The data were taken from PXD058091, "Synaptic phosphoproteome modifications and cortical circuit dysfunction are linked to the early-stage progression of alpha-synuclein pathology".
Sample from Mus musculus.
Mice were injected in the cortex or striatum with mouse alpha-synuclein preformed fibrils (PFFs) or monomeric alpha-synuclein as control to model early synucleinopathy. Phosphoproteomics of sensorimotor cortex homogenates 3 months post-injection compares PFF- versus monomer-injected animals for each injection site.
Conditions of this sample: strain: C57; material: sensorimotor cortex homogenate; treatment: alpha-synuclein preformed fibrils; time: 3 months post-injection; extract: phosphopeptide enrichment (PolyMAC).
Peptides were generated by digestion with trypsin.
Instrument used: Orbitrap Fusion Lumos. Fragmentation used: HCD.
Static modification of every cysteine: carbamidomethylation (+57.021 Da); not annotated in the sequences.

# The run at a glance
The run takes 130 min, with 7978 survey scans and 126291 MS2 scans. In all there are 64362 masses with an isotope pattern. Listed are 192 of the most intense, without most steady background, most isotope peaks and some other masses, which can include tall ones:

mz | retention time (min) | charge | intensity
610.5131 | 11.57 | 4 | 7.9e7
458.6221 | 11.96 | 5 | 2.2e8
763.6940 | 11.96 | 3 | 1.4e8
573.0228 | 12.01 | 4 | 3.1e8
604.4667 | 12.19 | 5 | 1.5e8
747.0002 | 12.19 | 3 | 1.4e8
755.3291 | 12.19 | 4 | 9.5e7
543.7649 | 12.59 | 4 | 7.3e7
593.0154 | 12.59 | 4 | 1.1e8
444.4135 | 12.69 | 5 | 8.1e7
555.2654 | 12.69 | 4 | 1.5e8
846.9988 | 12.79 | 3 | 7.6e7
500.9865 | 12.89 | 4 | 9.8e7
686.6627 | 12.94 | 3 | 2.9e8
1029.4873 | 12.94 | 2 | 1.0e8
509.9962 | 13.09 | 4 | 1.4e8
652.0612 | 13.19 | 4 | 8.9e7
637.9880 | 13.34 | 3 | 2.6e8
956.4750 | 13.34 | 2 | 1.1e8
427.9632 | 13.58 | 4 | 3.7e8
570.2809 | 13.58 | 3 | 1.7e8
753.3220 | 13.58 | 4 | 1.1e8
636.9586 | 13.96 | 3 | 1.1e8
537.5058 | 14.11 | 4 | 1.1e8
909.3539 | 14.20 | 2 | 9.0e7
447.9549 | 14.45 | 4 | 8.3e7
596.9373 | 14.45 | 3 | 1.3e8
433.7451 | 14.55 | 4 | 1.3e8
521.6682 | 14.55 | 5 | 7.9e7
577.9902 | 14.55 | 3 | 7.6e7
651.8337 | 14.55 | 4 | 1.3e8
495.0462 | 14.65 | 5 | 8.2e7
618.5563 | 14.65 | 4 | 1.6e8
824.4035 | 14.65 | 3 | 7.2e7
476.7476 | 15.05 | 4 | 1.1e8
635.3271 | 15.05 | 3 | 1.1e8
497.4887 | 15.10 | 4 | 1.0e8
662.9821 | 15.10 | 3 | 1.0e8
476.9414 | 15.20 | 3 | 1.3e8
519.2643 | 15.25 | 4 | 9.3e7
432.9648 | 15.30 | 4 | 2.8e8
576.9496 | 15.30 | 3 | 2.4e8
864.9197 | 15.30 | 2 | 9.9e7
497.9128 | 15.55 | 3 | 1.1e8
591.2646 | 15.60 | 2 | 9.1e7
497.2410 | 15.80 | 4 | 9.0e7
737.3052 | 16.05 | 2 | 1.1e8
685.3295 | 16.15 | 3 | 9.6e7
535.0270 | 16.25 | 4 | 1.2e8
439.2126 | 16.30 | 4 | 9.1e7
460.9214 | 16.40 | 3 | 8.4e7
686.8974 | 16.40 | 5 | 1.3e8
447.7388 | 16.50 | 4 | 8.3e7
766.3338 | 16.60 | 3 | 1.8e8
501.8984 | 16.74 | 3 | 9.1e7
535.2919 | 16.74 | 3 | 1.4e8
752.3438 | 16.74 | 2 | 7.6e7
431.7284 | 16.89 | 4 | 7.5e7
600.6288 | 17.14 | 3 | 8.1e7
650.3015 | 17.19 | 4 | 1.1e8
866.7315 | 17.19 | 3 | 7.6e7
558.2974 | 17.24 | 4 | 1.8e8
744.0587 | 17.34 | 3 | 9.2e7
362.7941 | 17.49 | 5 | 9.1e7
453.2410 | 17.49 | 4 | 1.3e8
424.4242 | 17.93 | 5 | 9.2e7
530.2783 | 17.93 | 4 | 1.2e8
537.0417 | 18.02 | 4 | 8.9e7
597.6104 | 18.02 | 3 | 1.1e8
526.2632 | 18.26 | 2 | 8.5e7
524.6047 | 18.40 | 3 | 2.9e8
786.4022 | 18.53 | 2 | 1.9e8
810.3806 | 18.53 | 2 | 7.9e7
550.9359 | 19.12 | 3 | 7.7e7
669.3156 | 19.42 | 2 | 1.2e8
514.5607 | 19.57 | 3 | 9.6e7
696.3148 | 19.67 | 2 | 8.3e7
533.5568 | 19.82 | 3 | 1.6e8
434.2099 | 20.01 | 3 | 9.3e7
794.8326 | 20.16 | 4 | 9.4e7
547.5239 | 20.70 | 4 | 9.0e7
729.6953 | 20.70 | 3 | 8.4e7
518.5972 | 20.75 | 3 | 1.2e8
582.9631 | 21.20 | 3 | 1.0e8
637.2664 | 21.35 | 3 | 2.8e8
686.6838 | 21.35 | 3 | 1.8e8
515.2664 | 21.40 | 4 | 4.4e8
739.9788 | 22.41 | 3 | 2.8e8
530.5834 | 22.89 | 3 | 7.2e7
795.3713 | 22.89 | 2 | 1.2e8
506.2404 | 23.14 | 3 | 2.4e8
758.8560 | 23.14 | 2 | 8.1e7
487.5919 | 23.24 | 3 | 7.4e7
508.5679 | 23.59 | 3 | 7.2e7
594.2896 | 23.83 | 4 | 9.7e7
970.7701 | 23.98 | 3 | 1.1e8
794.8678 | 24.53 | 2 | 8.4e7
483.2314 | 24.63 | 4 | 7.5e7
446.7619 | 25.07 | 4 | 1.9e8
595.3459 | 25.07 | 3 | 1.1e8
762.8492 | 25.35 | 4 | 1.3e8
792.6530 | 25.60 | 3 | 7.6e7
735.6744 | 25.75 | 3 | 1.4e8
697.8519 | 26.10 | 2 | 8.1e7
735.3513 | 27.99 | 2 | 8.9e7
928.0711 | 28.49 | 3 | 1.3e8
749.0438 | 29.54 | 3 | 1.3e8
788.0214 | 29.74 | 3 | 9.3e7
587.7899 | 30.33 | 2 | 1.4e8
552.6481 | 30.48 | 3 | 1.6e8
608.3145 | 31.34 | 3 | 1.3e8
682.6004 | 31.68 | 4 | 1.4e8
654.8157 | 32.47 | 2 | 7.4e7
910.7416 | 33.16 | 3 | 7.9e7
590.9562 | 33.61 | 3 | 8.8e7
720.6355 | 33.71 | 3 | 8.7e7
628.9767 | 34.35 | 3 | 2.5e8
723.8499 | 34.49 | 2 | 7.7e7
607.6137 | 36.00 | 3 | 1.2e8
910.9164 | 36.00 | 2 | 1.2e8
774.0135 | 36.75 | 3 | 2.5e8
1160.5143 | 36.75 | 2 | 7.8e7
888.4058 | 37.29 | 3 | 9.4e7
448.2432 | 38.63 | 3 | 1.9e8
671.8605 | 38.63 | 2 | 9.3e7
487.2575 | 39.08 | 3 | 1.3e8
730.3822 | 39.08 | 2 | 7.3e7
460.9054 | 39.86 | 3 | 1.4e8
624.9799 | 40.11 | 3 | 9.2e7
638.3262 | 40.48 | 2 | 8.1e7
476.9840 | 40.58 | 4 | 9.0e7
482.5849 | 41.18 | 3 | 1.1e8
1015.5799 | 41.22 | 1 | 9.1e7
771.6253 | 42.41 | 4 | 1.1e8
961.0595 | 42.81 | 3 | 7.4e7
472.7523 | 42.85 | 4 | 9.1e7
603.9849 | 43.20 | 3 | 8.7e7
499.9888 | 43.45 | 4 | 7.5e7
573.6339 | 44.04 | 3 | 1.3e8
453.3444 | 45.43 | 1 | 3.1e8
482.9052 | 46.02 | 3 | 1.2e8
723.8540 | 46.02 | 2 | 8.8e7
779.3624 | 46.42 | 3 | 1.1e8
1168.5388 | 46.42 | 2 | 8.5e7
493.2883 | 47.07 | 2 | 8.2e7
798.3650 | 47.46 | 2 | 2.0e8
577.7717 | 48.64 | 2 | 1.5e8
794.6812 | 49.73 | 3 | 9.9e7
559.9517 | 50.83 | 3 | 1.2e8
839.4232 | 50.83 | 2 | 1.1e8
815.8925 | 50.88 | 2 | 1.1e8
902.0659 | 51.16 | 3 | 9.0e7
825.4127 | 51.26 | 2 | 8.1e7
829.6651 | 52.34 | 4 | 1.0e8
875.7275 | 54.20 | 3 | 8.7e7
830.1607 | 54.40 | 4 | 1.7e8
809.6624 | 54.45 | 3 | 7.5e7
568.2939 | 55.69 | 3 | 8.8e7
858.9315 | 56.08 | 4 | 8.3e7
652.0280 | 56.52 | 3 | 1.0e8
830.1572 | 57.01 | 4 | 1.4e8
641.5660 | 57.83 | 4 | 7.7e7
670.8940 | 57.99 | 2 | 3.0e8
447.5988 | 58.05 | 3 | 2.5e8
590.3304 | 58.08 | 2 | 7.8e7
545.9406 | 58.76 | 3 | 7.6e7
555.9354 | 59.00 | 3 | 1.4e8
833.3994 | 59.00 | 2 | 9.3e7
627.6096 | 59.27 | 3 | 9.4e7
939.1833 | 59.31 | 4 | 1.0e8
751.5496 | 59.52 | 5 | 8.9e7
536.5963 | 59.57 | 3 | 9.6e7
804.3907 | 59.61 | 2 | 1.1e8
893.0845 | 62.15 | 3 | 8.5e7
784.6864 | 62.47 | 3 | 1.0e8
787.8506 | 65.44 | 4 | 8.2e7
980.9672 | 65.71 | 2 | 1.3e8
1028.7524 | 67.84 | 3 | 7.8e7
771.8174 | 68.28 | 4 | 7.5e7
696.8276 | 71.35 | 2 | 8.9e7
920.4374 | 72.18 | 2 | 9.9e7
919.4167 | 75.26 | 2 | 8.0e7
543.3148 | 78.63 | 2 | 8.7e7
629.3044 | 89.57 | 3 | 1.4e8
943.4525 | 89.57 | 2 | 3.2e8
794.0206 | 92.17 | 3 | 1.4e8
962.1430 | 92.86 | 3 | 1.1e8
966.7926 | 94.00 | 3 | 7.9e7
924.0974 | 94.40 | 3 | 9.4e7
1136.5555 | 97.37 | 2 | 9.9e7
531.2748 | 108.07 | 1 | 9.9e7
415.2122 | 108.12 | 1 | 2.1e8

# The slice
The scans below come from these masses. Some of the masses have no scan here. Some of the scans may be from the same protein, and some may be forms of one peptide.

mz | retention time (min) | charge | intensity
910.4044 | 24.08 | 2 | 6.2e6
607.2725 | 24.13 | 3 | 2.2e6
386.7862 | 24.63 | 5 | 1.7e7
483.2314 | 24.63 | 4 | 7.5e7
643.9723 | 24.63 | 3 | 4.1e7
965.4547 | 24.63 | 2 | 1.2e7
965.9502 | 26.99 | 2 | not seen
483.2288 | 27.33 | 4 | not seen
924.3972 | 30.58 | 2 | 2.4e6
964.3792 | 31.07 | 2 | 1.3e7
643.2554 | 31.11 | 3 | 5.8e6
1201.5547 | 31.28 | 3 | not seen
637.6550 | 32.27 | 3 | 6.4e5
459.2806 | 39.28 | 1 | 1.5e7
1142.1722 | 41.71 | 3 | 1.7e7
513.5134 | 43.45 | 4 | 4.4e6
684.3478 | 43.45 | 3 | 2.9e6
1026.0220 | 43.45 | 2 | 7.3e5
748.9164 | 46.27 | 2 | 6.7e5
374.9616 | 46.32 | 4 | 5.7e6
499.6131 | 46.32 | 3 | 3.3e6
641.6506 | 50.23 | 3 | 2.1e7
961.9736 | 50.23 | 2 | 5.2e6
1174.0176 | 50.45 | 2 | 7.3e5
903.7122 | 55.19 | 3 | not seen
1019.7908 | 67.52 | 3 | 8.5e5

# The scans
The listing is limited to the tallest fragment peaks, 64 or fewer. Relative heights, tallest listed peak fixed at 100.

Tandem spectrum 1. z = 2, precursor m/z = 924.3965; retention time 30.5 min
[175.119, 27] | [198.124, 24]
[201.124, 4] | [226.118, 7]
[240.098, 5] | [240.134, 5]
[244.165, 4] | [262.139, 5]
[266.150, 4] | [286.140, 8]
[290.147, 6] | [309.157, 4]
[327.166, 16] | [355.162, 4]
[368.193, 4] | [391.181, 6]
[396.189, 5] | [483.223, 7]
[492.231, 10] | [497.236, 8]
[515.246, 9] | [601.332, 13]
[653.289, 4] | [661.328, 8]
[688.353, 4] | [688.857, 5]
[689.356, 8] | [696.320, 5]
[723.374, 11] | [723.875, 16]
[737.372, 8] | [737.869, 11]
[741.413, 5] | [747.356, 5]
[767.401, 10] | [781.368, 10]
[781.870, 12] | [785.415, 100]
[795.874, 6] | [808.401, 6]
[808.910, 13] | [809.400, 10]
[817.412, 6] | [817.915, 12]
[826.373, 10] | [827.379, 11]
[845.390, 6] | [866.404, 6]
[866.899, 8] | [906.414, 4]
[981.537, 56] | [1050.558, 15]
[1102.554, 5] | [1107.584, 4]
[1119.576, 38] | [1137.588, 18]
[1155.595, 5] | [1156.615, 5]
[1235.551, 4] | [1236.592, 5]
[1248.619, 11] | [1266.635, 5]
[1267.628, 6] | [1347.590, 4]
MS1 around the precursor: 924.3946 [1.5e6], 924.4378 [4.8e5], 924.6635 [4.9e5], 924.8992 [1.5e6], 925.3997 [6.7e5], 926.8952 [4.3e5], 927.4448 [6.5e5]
Peak assignments: [(175.119, "y1"), (290.147, "y2"), (601.332, "y5"), (688.353, "y6"), (785.415, "y7"), (981.537, "y9"), (1235.551, "y11"), (767.401, "y7-18"), (1050.558, "y10-98"), (1137.588, "y11-98"), (1266.635, "y12-98"), (781.368, "y14-98^2"), (515.246, "b5-98"), (1347.590, "b13-98"), (286.140, "internal SPT"), (781.870, "y14-98^2 iso1"), (1267.628, "y12-98 iso1")]
Suggested sequence: TSS[+79.9663]KESS[+79.9663]PVPSPTLDR, probability 75%; else T[+79.9663]SSKESS[+79.9663]PVPSPTLDR, probability 15%; else TS[+79.9663]SKESS[+79.9663]PVPSPTLDR, probability 5%
Protein: Spectrin beta chain, non-erythrocytic 1 (Sptbn1, Q62261)

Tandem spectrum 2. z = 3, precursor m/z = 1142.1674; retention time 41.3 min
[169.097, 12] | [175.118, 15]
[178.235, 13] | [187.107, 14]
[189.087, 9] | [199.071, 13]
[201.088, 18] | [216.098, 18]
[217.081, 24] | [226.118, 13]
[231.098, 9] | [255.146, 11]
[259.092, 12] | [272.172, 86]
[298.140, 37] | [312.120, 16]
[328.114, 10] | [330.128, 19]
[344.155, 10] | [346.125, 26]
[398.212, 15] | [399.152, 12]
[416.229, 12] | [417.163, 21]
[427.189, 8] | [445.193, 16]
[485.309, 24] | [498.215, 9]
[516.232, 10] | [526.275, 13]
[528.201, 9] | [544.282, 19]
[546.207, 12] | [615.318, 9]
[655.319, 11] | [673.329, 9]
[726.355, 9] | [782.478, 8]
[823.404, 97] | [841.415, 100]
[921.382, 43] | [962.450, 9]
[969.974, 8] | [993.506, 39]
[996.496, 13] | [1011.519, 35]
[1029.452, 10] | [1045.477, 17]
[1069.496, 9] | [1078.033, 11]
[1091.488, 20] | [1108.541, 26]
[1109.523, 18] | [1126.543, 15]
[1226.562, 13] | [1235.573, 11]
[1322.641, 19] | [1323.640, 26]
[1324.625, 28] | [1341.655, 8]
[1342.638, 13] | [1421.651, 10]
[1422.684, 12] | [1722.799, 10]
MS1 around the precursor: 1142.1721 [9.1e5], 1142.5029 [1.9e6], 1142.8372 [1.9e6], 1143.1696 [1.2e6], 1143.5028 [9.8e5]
Peak assignments: [(175.118, "y1"), (272.172, "y2"), (921.382, "y8"), (1091.488, "y10"), (187.107, "b2"), (445.193, "b4"), (516.232, "b5"), (255.146, "y2-17"), (398.212, "y4-98"), (526.275, "y5-98"), (655.319, "y6-98"), (726.355, "y7-98"), (823.404, "y8-98"), (993.506, "y10-98"), (1322.641, "y13-98"), (169.097, "b2-18"), (298.140, "b3-18"), (498.215, "b5-18"), (189.087, "internal TS"), (199.071, "internal SE-18"), (201.088, "internal EA"), (216.098, "internal SQ"), (217.081, "internal SE"), (231.098, "internal EE-28"), (259.092, "internal EE"), (312.120, "internal EEA-18"), (328.114, "internal SEE-18"), (330.128, "internal EEA"), (344.155, "internal SQQ"), (346.125, "internal SEE"), (417.163, "internal SEEA"), (1323.640, "y13-98 iso1")]
Suggested sequence: VSEEAESQQWDTSKGDQVSQNGLPAEQGS[+79.9663]PR, probability 85%; else anything else, probability 15%
Protein: Spectrin beta chain, non-erythrocytic 1 (Sptbn1, Q62261)

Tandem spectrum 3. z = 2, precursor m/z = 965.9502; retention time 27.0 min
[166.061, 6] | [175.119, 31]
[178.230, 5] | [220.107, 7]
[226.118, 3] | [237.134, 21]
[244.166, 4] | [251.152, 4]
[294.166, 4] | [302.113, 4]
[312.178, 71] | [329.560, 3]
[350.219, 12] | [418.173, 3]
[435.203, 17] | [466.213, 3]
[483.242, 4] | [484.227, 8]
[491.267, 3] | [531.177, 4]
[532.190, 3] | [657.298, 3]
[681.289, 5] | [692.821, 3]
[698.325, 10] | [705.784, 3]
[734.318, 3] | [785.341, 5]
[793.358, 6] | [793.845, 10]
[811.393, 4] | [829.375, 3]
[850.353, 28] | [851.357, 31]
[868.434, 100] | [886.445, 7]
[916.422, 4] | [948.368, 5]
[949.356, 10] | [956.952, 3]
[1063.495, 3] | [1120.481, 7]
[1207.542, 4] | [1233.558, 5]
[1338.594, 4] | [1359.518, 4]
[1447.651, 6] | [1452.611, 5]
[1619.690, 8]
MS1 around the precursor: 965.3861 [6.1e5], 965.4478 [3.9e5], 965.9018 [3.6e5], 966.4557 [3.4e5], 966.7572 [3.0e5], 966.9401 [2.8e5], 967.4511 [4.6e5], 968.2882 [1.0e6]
Peak assignments: [(175.119, "y1"), (312.178, "y2"), (484.227, "y4"), (698.325, "y6"), (811.393, "y7"), (1063.495, "y9"), (1207.542, "y11"), (1338.594, "y12"), (1452.611, "y13"), (916.422, "y16^2"), (237.134, "b2"), (350.219, "b3"), (1120.481, "b10"), (1233.558, "b11"), (1447.651, "b13"), (1619.690, "b15"), (294.166, "y2-18"), (466.213, "y4-18"), (681.289, "y6-17"), (851.357, "b8-17"), (956.952, "precursor-18^2"), (251.152, "internal HL")]
Suggested sequence: VHLENMGSHDIVDGN[+0.9840]HR, probability 99%
Protein: Spectrin beta chain, non-erythrocytic 1 (Sptbn1, Q62261) (or a close relative)

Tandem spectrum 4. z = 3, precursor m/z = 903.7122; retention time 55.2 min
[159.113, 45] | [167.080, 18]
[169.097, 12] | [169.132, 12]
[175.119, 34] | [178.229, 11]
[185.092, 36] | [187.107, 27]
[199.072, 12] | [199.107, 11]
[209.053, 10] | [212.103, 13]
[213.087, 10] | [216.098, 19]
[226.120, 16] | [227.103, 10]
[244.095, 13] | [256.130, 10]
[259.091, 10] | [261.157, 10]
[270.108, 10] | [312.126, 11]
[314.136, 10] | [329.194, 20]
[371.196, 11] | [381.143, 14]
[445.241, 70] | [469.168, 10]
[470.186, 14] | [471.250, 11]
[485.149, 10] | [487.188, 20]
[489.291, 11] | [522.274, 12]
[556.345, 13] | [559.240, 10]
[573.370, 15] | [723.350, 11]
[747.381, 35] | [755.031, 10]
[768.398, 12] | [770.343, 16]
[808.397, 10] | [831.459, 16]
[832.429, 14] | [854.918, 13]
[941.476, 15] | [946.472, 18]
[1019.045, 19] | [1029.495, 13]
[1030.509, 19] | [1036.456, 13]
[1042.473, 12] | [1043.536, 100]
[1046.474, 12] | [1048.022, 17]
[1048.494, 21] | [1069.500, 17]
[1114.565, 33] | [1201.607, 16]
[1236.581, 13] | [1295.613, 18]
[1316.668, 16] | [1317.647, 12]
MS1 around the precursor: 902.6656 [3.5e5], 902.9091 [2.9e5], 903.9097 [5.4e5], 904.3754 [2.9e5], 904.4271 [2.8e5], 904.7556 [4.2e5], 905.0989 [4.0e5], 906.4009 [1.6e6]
Peak assignments: [(175.119, "y1"), (573.370, "y5"), (831.459, "y7"), (946.472, "y8"), (1043.536, "y9"), (522.274, "y9^2"), (1114.565, "y10"), (1201.607, "y11"), (556.345, "y5-17"), (244.095, "b3-18"), (487.188, "b5-18"), (256.130, "internal SAP")]
Suggested sequence: SSSNES[+79.9663]FSSNQSADSAPDEETLALR, probability 20%; else S[+79.9663]SSNESFSSNQSADSAPDEETLALR, probability 15%; else SSS[+79.9663]NESFSSNQSADSAPDEETLALR, probability 15%; else SS[+79.9663]SNESFSSNQSADSAPDEETLALR, probability 10%; else anything else, probability 40%
Protein: Uncharacterized protein KIAA0513 (Kiaa0513, Q8R0A7), if the peptide is right

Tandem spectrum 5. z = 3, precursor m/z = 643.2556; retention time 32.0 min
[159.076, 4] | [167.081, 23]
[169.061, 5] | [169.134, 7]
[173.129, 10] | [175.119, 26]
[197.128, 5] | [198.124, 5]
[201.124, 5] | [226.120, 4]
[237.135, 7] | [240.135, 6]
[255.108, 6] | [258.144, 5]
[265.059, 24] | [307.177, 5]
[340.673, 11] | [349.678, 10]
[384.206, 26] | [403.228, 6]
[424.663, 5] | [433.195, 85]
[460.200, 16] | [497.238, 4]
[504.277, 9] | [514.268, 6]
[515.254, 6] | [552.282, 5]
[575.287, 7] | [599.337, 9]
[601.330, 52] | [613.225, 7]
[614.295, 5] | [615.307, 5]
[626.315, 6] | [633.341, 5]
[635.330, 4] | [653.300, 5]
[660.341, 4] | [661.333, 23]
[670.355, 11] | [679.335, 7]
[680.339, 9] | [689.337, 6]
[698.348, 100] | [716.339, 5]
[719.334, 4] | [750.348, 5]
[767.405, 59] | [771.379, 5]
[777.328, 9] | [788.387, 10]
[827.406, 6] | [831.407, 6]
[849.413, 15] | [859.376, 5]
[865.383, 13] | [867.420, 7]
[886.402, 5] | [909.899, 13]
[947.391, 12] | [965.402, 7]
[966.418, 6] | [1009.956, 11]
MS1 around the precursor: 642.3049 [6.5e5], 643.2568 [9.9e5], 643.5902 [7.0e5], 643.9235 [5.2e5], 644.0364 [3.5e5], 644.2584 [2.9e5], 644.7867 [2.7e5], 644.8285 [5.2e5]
Peak assignments: [(175.119, "y1"), (403.228, "y3"), (504.277, "y4"), (601.330, "y5"), (865.383, "y7"), (433.195, "y7^2"), (613.225, "b5"), (670.355, "y6-98"), (767.405, "y7-98"), (384.206, "y7-98^2"), (965.402, "b9-98")]
Suggested sequence: TS[+79.9663]SKESS[+79.9663]PVPS[+79.9663]PTLDR, probability 25%; else TSS[+79.9663]KESS[+79.9663]PVPS[+79.9663]PTLDR, probability 25%; else T[+79.9663]SSKESS[+79.9663]PVPS[+79.9663]PTLDR, probability 20%; else TSSKES[+79.9663]S[+79.9663]PVPS[+79.9663]PTLDR, probability 5%; else anything else, probability 25%
Protein: Spectrin beta chain, non-erythrocytic 1 (Sptbn1, Q62261), if the peptide is right

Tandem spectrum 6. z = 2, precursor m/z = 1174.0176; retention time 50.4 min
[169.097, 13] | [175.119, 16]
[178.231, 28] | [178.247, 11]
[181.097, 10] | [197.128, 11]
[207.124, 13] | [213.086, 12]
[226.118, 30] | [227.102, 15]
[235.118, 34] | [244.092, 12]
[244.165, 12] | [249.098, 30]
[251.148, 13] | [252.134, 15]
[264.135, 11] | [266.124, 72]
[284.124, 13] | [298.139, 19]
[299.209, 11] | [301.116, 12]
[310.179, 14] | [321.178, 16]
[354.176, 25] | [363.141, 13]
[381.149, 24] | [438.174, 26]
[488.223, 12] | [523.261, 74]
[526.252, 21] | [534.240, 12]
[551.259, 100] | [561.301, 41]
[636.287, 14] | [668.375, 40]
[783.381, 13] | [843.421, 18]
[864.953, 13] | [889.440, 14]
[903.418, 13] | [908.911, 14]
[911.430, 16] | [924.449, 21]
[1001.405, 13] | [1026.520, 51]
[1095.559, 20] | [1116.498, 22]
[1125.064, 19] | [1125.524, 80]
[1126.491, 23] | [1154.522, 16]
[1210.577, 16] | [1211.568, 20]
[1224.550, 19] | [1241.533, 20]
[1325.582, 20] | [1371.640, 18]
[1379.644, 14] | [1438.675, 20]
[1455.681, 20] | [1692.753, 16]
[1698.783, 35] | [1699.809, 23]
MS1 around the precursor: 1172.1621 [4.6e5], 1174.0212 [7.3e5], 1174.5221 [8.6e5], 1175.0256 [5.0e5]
Peak assignments: [(321.178, "y3"), (668.375, "y6"), (1026.520, "y10"), (266.124, "b2"), (381.149, "b3"), (438.174, "b4"), (551.259, "b5"), (924.449, "b8"), (1154.522, "b10"), (1095.559, "y11-98"), (1210.577, "y12-98"), (1325.582, "y13-98"), (1438.675, "y14-98"), (1698.783, "y16-98"), (249.098, "b2-17"), (363.141, "b3-18"), (534.240, "b5-17"), (523.261, "a5"), (301.116, "internal QDG")]
Suggested sequence: HQDGLPYIDDS[+79.9663]PSSSPHLSSK, probability 85%; else HQDGLPYIDDSPSSS[+79.9663]PHLSSK, probability 10%
Protein: Breakpoint cluster region protein (Bcr, Q6PAJ1)

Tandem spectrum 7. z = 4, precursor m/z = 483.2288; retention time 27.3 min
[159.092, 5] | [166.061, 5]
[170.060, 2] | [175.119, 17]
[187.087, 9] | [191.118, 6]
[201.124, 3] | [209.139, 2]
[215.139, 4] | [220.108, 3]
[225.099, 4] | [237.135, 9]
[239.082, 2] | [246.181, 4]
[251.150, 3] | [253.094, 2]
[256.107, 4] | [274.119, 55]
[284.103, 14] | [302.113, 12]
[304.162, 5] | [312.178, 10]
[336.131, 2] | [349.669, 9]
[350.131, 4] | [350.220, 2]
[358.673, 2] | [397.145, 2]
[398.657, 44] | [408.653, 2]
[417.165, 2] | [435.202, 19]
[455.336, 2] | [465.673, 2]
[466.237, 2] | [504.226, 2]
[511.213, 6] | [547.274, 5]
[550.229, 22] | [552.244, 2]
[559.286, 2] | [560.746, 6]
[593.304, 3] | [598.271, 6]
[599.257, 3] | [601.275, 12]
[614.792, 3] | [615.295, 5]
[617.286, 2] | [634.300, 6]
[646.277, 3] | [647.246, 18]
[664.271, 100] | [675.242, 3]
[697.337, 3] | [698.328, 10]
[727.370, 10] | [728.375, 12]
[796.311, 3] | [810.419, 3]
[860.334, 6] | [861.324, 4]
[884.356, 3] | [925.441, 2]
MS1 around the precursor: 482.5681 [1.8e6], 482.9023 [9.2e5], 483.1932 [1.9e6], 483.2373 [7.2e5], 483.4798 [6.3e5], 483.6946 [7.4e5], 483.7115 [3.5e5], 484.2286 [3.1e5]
Compared with scan 3, the neutral mass is about 1.00 Da lighter. The peaks in common include scan 3's b2, b3, y1 and y2. Moved by the same mass: scan 3's y6 to 697.337.
Peak assignments: [(175.119, "y1"), (312.178, "y2"), (598.271, "y5"), (697.337, "y6"), (810.419, "y7"), (925.441, "y8"), (237.135, "b2"), (350.220, "b3"), (593.304, "b5"), (560.746, "b10^2"), (617.286, "b11^2"), (209.139, "a2")]
Suggested sequence: VHLENMGSHDIVDGNHR, probability 90%
Protein: Spectrin beta chain, non-erythrocytic 1 (Sptbn1, Q62261) (or a close relative)

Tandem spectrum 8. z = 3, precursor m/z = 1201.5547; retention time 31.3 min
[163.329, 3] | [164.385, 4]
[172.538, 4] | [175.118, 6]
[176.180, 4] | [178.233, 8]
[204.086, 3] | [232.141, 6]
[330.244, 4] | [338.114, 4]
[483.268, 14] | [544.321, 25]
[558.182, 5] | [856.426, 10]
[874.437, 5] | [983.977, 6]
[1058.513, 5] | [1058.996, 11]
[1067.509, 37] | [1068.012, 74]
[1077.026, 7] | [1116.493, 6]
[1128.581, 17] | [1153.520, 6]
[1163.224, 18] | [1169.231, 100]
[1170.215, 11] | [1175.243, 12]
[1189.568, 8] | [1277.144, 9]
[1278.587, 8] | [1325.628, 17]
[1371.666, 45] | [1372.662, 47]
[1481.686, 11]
Peak assignments: [(175.118, "y1"), (232.141, "y2"), (544.321, "y5"), (1116.493, "y21^2"), (483.268, "b5"), (1128.581, "b12"), (1371.666, "b15"), (856.426, "y9-98"), (1067.509, "y21-98^2"), (1068.012, "y21-98^2 iso1"), (1372.662, "b15 iso1")]
Suggested sequence: ASAPRPPPAPADGADPAPVEESEARPDGEGS[+79.9663]PSKGR, probability 40%; else ASAPRPPPAPADGADPAPVEES[+79.9663]EARPDGEGSPSKGR, probability 15%; else anything else, probability 45%
Protein: Breakpoint cluster region protein (Bcr, Q6PAJ1), if the peptide is right

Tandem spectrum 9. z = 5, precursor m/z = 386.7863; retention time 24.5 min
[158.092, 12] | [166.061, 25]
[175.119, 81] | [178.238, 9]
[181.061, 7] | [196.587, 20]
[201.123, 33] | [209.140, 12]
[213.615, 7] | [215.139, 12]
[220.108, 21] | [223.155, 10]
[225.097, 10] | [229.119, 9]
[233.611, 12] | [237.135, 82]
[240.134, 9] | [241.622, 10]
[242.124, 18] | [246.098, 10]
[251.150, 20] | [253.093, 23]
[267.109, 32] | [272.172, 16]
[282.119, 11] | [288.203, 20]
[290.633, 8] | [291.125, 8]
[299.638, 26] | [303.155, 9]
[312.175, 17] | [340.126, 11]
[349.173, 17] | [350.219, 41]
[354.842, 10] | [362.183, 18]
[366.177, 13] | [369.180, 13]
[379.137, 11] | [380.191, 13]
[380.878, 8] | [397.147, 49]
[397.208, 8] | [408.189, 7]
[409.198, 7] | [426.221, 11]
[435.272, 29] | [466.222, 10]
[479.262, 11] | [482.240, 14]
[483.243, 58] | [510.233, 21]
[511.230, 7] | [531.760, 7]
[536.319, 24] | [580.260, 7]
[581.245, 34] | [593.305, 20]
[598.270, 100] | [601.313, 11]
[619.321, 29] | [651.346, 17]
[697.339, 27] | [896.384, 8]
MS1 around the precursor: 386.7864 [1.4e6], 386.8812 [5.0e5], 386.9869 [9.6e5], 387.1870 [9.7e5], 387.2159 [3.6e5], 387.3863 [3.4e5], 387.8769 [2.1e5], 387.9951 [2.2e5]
The same neutral mass as scan 7, at another charge, but 3 min earlier. Recurring here: that scan's b2, b3, b5, y1, y2, y5 and y6.
Peak assignments: [(175.119, "y1"), (312.175, "y2"), (426.221, "y3"), (213.615, "y3^2"), (483.243, "y4"), (242.124, "y4^2"), (598.270, "y5"), (299.638, "y5^2"), (697.339, "y6"), (349.173, "y6^2"), (531.760, "y9^2"), (354.842, "y9^3"), (237.135, "b2"), (350.219, "b3"), (479.262, "b4"), (240.134, "b4^2"), (593.305, "b5"), (158.092, "y1-17"), (409.198, "y3-17"), (233.611, "y4-17^2"), (580.260, "y5-18"), (581.245, "y5-17"), (290.633, "y5-18^2"), (291.125, "y5-17^2"), (209.140, "a2"), (201.123, "internal DI-28"), (223.155, "internal HL-28"), (225.097, "internal SH"), (229.119, "internal DI"), (251.150, "internal HL"), (253.093, "internal HD"), (282.119, "internal GSH"), (340.126, "internal SHD"), (362.183, "internal HLE-18"), (366.177, "internal HDI"), (380.191, "internal HLE"), (397.147, "internal GSHD")]
Suggested sequence: VHLENMGSHDIVDGNHR, probability 99%
Protein: Spectrin beta chain, non-erythrocytic 1 (Sptbn1, Q62261) (or a close relative)

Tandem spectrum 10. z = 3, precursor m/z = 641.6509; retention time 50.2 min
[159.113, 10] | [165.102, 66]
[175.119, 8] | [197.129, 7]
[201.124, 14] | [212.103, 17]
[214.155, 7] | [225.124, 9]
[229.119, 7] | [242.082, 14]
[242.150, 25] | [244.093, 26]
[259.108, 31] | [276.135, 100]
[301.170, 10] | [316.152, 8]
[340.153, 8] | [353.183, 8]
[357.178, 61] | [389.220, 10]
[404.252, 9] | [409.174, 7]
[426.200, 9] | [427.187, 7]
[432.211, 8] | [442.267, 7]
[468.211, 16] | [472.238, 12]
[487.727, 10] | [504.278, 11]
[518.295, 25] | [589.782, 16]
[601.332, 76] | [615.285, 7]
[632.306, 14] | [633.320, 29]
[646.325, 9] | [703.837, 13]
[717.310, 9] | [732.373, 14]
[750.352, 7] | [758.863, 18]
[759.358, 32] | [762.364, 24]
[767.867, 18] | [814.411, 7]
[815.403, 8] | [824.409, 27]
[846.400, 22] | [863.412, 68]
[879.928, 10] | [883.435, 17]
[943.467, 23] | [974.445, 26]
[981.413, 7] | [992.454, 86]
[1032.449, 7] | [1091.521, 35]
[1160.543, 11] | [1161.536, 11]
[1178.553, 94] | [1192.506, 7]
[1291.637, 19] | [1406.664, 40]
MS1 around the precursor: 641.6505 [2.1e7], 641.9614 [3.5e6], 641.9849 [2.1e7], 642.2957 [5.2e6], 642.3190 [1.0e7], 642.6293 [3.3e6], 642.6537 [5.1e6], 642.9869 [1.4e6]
Peak assignments: [(404.252, "y3"), (518.295, "y4"), (633.320, "y5"), (762.364, "y6"), (863.412, "y7"), (432.211, "y7^2"), (992.454, "y8"), (1091.521, "y9"), (1178.553, "y10"), (589.782, "y10^2"), (1291.637, "y11"), (646.325, "y11^2"), (1406.664, "y12"), (703.837, "y12^2"), (767.867, "y13^2"), (276.135, "b2"), (389.220, "b3"), (632.306, "b5"), (974.445, "y8-18"), (487.727, "y8-18^2"), (1160.543, "y10-18"), (1161.536, "y10-17"), (758.863, "y13-18^2"), (759.358, "y13-17^2"), (259.108, "b2-17"), (814.411, "b7-18"), (815.403, "b7-17"), (201.124, "internal IS"), (214.155, "internal QI-28"), (229.119, "internal DI"), (242.150, "internal QI"), (244.093, "internal QD"), (316.152, "internal DIS"), (357.178, "internal IQD")]
Suggested sequence: FQIQDISVETEDNKEK, probability 99%
Protein: Spectrin beta chain, non-erythrocytic 1 (Sptbn1, Q62261)

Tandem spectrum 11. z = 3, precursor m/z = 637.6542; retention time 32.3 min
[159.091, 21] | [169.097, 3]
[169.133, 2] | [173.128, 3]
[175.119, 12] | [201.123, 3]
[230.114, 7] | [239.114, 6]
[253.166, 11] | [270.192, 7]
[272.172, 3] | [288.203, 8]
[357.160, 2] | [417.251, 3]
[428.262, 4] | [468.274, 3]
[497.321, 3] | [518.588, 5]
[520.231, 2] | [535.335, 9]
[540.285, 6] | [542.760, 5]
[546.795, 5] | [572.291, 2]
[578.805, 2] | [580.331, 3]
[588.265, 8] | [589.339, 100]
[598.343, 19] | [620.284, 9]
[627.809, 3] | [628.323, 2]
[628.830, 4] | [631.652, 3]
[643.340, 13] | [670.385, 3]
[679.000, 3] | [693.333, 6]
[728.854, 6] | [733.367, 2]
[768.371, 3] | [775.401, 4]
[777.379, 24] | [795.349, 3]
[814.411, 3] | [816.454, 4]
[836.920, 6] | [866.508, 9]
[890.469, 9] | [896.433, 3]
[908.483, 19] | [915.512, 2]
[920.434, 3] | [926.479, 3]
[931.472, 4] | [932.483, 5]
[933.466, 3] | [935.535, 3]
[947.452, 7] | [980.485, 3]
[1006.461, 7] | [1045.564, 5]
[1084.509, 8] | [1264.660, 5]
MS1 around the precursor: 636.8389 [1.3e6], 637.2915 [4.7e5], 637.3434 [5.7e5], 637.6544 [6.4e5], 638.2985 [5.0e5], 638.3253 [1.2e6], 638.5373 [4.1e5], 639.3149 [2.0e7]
Peak assignments: [(175.119, "y1"), (288.203, "y2"), (915.512, "y8"), (1264.660, "y11"), (836.920, "y15^2"), (239.114, "b2"), (270.192, "y2-18"), (631.652, "precursor-18^3")]
Suggested sequence: HTPSSHPDHSLLQDALR, probability 90%
Protein: Breakpoint cluster region protein (Bcr, Q6PAJ1)

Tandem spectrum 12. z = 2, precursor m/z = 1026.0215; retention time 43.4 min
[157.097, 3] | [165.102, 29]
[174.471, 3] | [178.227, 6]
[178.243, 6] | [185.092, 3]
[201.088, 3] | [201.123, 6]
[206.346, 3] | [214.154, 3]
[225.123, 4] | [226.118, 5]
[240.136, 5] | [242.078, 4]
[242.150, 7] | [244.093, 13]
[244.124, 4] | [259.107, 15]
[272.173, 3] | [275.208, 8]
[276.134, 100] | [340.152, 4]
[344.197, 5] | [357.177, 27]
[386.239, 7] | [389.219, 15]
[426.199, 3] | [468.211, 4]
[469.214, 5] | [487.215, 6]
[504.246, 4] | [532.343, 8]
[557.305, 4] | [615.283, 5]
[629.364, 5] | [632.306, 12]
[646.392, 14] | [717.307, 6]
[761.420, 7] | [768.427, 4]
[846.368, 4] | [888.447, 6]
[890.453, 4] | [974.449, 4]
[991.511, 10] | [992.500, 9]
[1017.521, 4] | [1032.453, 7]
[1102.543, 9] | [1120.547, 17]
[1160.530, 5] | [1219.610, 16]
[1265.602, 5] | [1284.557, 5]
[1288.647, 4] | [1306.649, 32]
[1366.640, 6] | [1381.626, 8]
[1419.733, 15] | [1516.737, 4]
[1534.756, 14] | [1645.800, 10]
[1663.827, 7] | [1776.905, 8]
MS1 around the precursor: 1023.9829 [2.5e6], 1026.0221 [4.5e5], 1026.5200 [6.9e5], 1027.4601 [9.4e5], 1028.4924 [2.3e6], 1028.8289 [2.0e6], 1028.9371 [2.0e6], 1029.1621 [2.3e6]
Relative to scan 10, the neutral mass is about 128.10 Da heavier. Recurring here: scan 10's b2, b3 and b5. Moved by the same mass: that scan's y3 to 532.343 (y4 here), y4 to 646.392 (y5 here), y5 to 761.420 (y6 here), y6 to 890.453 (y7 here), y7 to 991.511 (y8 here).
Peak assignments: [(275.208, "y2"), (532.343, "y4"), (646.392, "y5"), (761.420, "y6"), (890.453, "y7"), (991.511, "y8"), (1120.547, "y9"), (1219.610, "y10"), (1306.649, "y11"), (1419.733, "y12"), (1534.756, "y13"), (888.447, "y15^2"), (276.134, "b2"), (389.219, "b3"), (632.306, "b5"), (386.239, "y3-18"), (629.364, "y5-17"), (1102.543, "y9-18"), (1288.647, "y11-18"), (1516.737, "y13-18"), (1645.800, "y14-17"), (259.107, "b2-17"), (615.283, "b5-17"), (1017.521, "precursor-17^2"), (201.123, "internal IS"), (214.154, "internal QI-28"), (242.150, "internal QI"), (244.093, "internal QD"), (357.177, "internal IQD"), (487.215, "internal EDNK")]
Suggested sequence: FQIQDISVETEDNKEKK, probability 99%
Protein: Spectrin beta chain, non-erythrocytic 1 (Sptbn1, Q62261)

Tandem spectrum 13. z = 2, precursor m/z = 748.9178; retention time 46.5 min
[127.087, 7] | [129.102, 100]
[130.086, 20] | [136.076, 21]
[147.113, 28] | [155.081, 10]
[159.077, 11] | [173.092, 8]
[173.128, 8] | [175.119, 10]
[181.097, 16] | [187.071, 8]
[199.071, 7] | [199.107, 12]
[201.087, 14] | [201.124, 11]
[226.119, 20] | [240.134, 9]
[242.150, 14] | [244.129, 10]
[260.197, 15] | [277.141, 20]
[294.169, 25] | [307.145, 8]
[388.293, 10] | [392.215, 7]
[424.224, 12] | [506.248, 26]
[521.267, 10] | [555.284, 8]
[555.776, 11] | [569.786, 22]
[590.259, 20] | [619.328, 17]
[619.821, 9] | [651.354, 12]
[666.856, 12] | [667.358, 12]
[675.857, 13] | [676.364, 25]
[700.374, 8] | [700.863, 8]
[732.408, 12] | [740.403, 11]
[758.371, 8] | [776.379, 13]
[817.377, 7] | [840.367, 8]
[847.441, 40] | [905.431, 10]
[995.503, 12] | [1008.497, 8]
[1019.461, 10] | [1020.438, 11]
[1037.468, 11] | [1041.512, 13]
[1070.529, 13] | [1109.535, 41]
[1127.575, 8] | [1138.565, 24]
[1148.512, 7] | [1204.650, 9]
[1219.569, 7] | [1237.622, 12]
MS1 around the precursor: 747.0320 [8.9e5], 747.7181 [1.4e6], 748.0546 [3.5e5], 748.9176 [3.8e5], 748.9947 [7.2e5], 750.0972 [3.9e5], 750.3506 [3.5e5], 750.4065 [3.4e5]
Peak assignments: [(147.113, "y1"), (260.197, "y2"), (388.293, "y3"), (294.169, "b2"), (506.248, "b4"), (619.328, "b5"), (732.408, "b6"), (847.441, "b7"), (424.224, "b7^2"), (1109.535, "b9"), (1237.622, "b10"), (675.857, "b11^2"), (129.102, "y1-18"), (130.086, "y1-17"), (277.141, "b2-17"), (666.856, "b11-18^2"), (667.358, "b11-17^2"), (740.403, "precursor-17^2")]
Suggested sequence: HRPDLIDFDKLK, probability 99%
Protein: Spectrin beta chain, non-erythrocytic 1 (Sptbn1, Q62261) (or a close relative)

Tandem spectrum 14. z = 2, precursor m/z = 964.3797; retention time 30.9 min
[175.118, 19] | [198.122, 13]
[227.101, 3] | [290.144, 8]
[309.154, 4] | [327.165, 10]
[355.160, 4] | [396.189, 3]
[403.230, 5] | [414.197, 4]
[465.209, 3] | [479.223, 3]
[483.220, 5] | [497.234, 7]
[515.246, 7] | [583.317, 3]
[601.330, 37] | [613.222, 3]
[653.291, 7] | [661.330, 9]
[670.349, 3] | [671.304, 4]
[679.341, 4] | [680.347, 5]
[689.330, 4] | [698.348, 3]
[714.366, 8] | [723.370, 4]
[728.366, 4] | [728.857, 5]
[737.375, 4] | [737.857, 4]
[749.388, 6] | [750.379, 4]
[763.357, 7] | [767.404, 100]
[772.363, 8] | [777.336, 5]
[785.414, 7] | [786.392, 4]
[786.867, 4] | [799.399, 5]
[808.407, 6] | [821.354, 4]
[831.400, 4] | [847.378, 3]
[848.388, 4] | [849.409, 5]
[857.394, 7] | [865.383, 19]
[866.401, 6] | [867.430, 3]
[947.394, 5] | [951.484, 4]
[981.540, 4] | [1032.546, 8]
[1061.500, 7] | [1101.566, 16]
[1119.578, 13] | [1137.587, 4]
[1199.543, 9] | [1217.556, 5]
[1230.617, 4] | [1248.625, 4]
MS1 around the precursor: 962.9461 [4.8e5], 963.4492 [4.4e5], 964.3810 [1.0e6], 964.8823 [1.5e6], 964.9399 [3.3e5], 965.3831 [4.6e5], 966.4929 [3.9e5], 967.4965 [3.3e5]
Peak assignments: [(175.118, "y1"), (290.144, "y2"), (403.230, "y3"), (601.330, "y5"), (865.383, "y7"), (1061.500, "y9"), (613.222, "b5"), (583.317, "y5-18"), (670.349, "y6-98"), (767.404, "y7-98"), (847.378, "y7-18"), (1217.556, "y11-98"), (737.857, "y13-98^2"), (821.354, "y14-98^2"), (515.246, "b5-98")]
Suggested sequence: TSS[+79.9663]KES[+79.9663]SPVPS[+79.9663]PTLDR, probability 30%; else TSS[+79.9663]KESS[+79.9663]PVPS[+79.9663]PTLDR, probability 30%; else T[+79.9663]SSKESS[+79.9663]PVPS[+79.9663]PTLDR, probability 10%; else T[+79.9663]SSKES[+79.9663]SPVPS[+79.9663]PTLDR, probability 10%; else anything else, probability 20%
Protein: Spectrin beta chain, non-erythrocytic 1 (Sptbn1, Q62261)

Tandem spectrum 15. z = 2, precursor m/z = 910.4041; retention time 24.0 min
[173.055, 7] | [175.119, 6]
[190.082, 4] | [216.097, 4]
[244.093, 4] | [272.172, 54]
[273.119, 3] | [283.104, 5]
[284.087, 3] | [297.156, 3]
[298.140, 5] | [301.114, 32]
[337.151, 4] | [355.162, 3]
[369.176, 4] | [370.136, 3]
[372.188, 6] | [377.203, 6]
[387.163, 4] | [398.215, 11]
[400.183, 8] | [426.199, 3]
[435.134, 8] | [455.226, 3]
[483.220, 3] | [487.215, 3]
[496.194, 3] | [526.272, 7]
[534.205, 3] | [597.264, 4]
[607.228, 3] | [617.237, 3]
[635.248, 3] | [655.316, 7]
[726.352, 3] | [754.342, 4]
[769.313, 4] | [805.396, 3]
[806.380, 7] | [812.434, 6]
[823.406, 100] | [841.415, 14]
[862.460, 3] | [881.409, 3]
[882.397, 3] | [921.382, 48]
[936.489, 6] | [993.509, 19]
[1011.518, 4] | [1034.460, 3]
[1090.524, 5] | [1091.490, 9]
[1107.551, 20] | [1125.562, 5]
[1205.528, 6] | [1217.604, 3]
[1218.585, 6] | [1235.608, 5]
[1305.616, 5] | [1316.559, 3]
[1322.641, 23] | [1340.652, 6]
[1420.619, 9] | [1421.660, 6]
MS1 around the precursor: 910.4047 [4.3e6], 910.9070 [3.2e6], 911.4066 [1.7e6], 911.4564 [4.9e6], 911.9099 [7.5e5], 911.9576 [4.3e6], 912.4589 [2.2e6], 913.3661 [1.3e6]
Against scan 2, this peptide measures about 1604.69 Da lighter. The peaks in common include that scan's y1, y2, y8 and y10.
Peak assignments: [(175.119, "y1"), (272.172, "y2"), (496.194, "y4"), (921.382, "y8"), (1034.460, "y9"), (1091.490, "y10"), (1205.528, "y11"), (1420.619, "y13"), (173.055, "b2"), (301.114, "b3"), (400.183, "b4"), (487.215, "b5"), (398.215, "y4-98"), (526.272, "y5-98"), (607.228, "y5-17"), (655.316, "y6-98"), (726.352, "y7-98"), (823.406, "y8-98"), (936.489, "y9-98"), (993.509, "y10-98"), (1107.551, "y11-98"), (1235.608, "y12-98"), (1316.559, "y12-17"), (1322.641, "y13-98"), (283.104, "b3-18"), (284.087, "b3-17"), (597.264, "b6-18"), (769.313, "b8-17"), (881.409, "b9-18"), (882.397, "b9-17"), (273.119, "a3"), (372.188, "a4"), (216.097, "internal SQ"), (244.093, "internal DQ"), (298.140, "internal PAE"), (387.163, "internal SQNG"), (426.199, "internal PAEQ"), (483.220, "internal PAEQG")]
Suggested sequence: GDQVSQNGLPAEQGS[+79.9663]PR, probability 99%
Protein: Spectrin beta chain, non-erythrocytic 1 (Sptbn1, Q62261)

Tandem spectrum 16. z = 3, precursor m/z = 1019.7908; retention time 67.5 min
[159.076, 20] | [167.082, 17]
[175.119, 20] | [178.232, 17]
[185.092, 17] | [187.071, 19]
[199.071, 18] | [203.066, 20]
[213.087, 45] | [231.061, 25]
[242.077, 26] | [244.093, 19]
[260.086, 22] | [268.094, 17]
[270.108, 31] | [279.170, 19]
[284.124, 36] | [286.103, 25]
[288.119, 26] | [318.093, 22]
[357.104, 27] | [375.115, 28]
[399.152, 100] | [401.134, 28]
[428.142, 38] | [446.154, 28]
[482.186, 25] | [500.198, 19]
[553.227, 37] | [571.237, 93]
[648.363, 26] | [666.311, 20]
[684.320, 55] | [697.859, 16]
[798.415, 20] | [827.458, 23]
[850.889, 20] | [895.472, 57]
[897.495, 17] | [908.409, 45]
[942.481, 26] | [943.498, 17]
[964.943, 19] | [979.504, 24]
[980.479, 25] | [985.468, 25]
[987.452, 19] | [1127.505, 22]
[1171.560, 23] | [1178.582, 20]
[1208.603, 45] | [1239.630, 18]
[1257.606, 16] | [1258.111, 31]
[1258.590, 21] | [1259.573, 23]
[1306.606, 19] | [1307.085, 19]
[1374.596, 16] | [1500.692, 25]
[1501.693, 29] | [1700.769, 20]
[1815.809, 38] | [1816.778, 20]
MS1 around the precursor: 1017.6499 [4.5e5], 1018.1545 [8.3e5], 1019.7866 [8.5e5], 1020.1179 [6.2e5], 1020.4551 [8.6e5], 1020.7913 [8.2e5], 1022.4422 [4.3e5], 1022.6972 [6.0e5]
Peak assignments: no assignments
Suggested sequence: no confident match

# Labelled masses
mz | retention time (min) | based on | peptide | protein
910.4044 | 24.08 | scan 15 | GDQVSQNGLPAEQGS[+79.9663]PR | Sptbn1
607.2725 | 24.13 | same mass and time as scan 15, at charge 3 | GDQVSQNGLPAEQGS[+79.9663]PR | Sptbn1
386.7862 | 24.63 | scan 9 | VHLENMGSHDIVDGNHR | Sptbn1 (or a close relative)
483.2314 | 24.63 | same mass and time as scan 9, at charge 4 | VHLENMGSHDIVDGNHR | Sptbn1 (or a close relative)
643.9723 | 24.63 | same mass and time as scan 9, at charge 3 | VHLENMGSHDIVDGNHR | Sptbn1 (or a close relative)
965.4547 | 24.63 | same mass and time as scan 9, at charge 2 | VHLENMGSHDIVDGNHR | Sptbn1 (or a close relative)
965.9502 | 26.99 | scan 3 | VHLENMGSHDIVDGN[+0.9840]HR | Sptbn1 (or a close relative)
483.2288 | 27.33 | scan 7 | VHLENMGSHDIVDGNHR | Sptbn1 (or a close relative)
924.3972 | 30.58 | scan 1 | TSS[+79.9663]KESS[+79.9663]PVPSPTLDR (site uncertain) | Sptbn1
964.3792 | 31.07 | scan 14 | TSS[+79.9663]KES[+79.9663]SPVPS[+79.9663]PTLDR (site uncertain) | Sptbn1
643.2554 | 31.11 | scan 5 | TS[+79.9663]SKESS[+79.9663]PVPS[+79.9663]PTLDR (only a guess) | Sptbn1, if the peptide is right
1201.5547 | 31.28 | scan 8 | ASAPRPPPAPADGADPAPVEESEARPDGEGS[+79.9663]PSKGR (only a guess) | Bcr, if the peptide is right
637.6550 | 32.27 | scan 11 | HTPSSHPDHSLLQDALR | Bcr
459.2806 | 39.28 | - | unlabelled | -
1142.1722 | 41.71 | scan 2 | VSEEAESQQWDTSKGDQVSQNGLPAEQGS[+79.9663]PR | Sptbn1
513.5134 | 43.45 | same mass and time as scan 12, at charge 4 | FQIQDISVETEDNKEKK | Sptbn1
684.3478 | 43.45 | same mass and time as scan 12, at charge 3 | FQIQDISVETEDNKEKK | Sptbn1
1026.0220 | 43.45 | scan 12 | FQIQDISVETEDNKEKK | Sptbn1
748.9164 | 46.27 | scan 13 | HRPDLIDFDKLK | Sptbn1 (or a close relative)
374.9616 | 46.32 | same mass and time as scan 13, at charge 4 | HRPDLIDFDKLK | Sptbn1 (or a close relative)
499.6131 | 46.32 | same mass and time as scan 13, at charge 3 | HRPDLIDFDKLK | Sptbn1 (or a close relative)
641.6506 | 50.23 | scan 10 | FQIQDISVETEDNKEK | Sptbn1
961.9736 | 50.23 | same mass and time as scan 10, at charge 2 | FQIQDISVETEDNKEK | Sptbn1
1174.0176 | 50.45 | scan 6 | HQDGLPYIDDS[+79.9663]PSSSPHLSSK (site uncertain) | Bcr
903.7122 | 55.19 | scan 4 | SSSNES[+79.9663]FSSNQSADSAPDEETLALR (only a guess) | Kiaa0513, if the peptide is right
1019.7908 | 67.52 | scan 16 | unlabelled | -

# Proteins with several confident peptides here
- Scans 1, 2, 3, 7, 9, 10, 12, 13, 14 and 15: 7 peptides of Spectrin beta chain, non-erythrocytic 1 (Sptbn1, Q62261). These scans cover residues 128-144, 157-173, 215-226, 2109-2139 and 2158-2173 of its 2363 residues. 2 of the peptides could also come from a close relative. Scan 5 may belong here too.
- Scans 6 and 11: 2 peptides of Breakpoint cluster region protein (Bcr, Q6PAJ1). These scans cover residues 451-471 and 662-678 of its 1270 residues. Scan 8 may belong here too.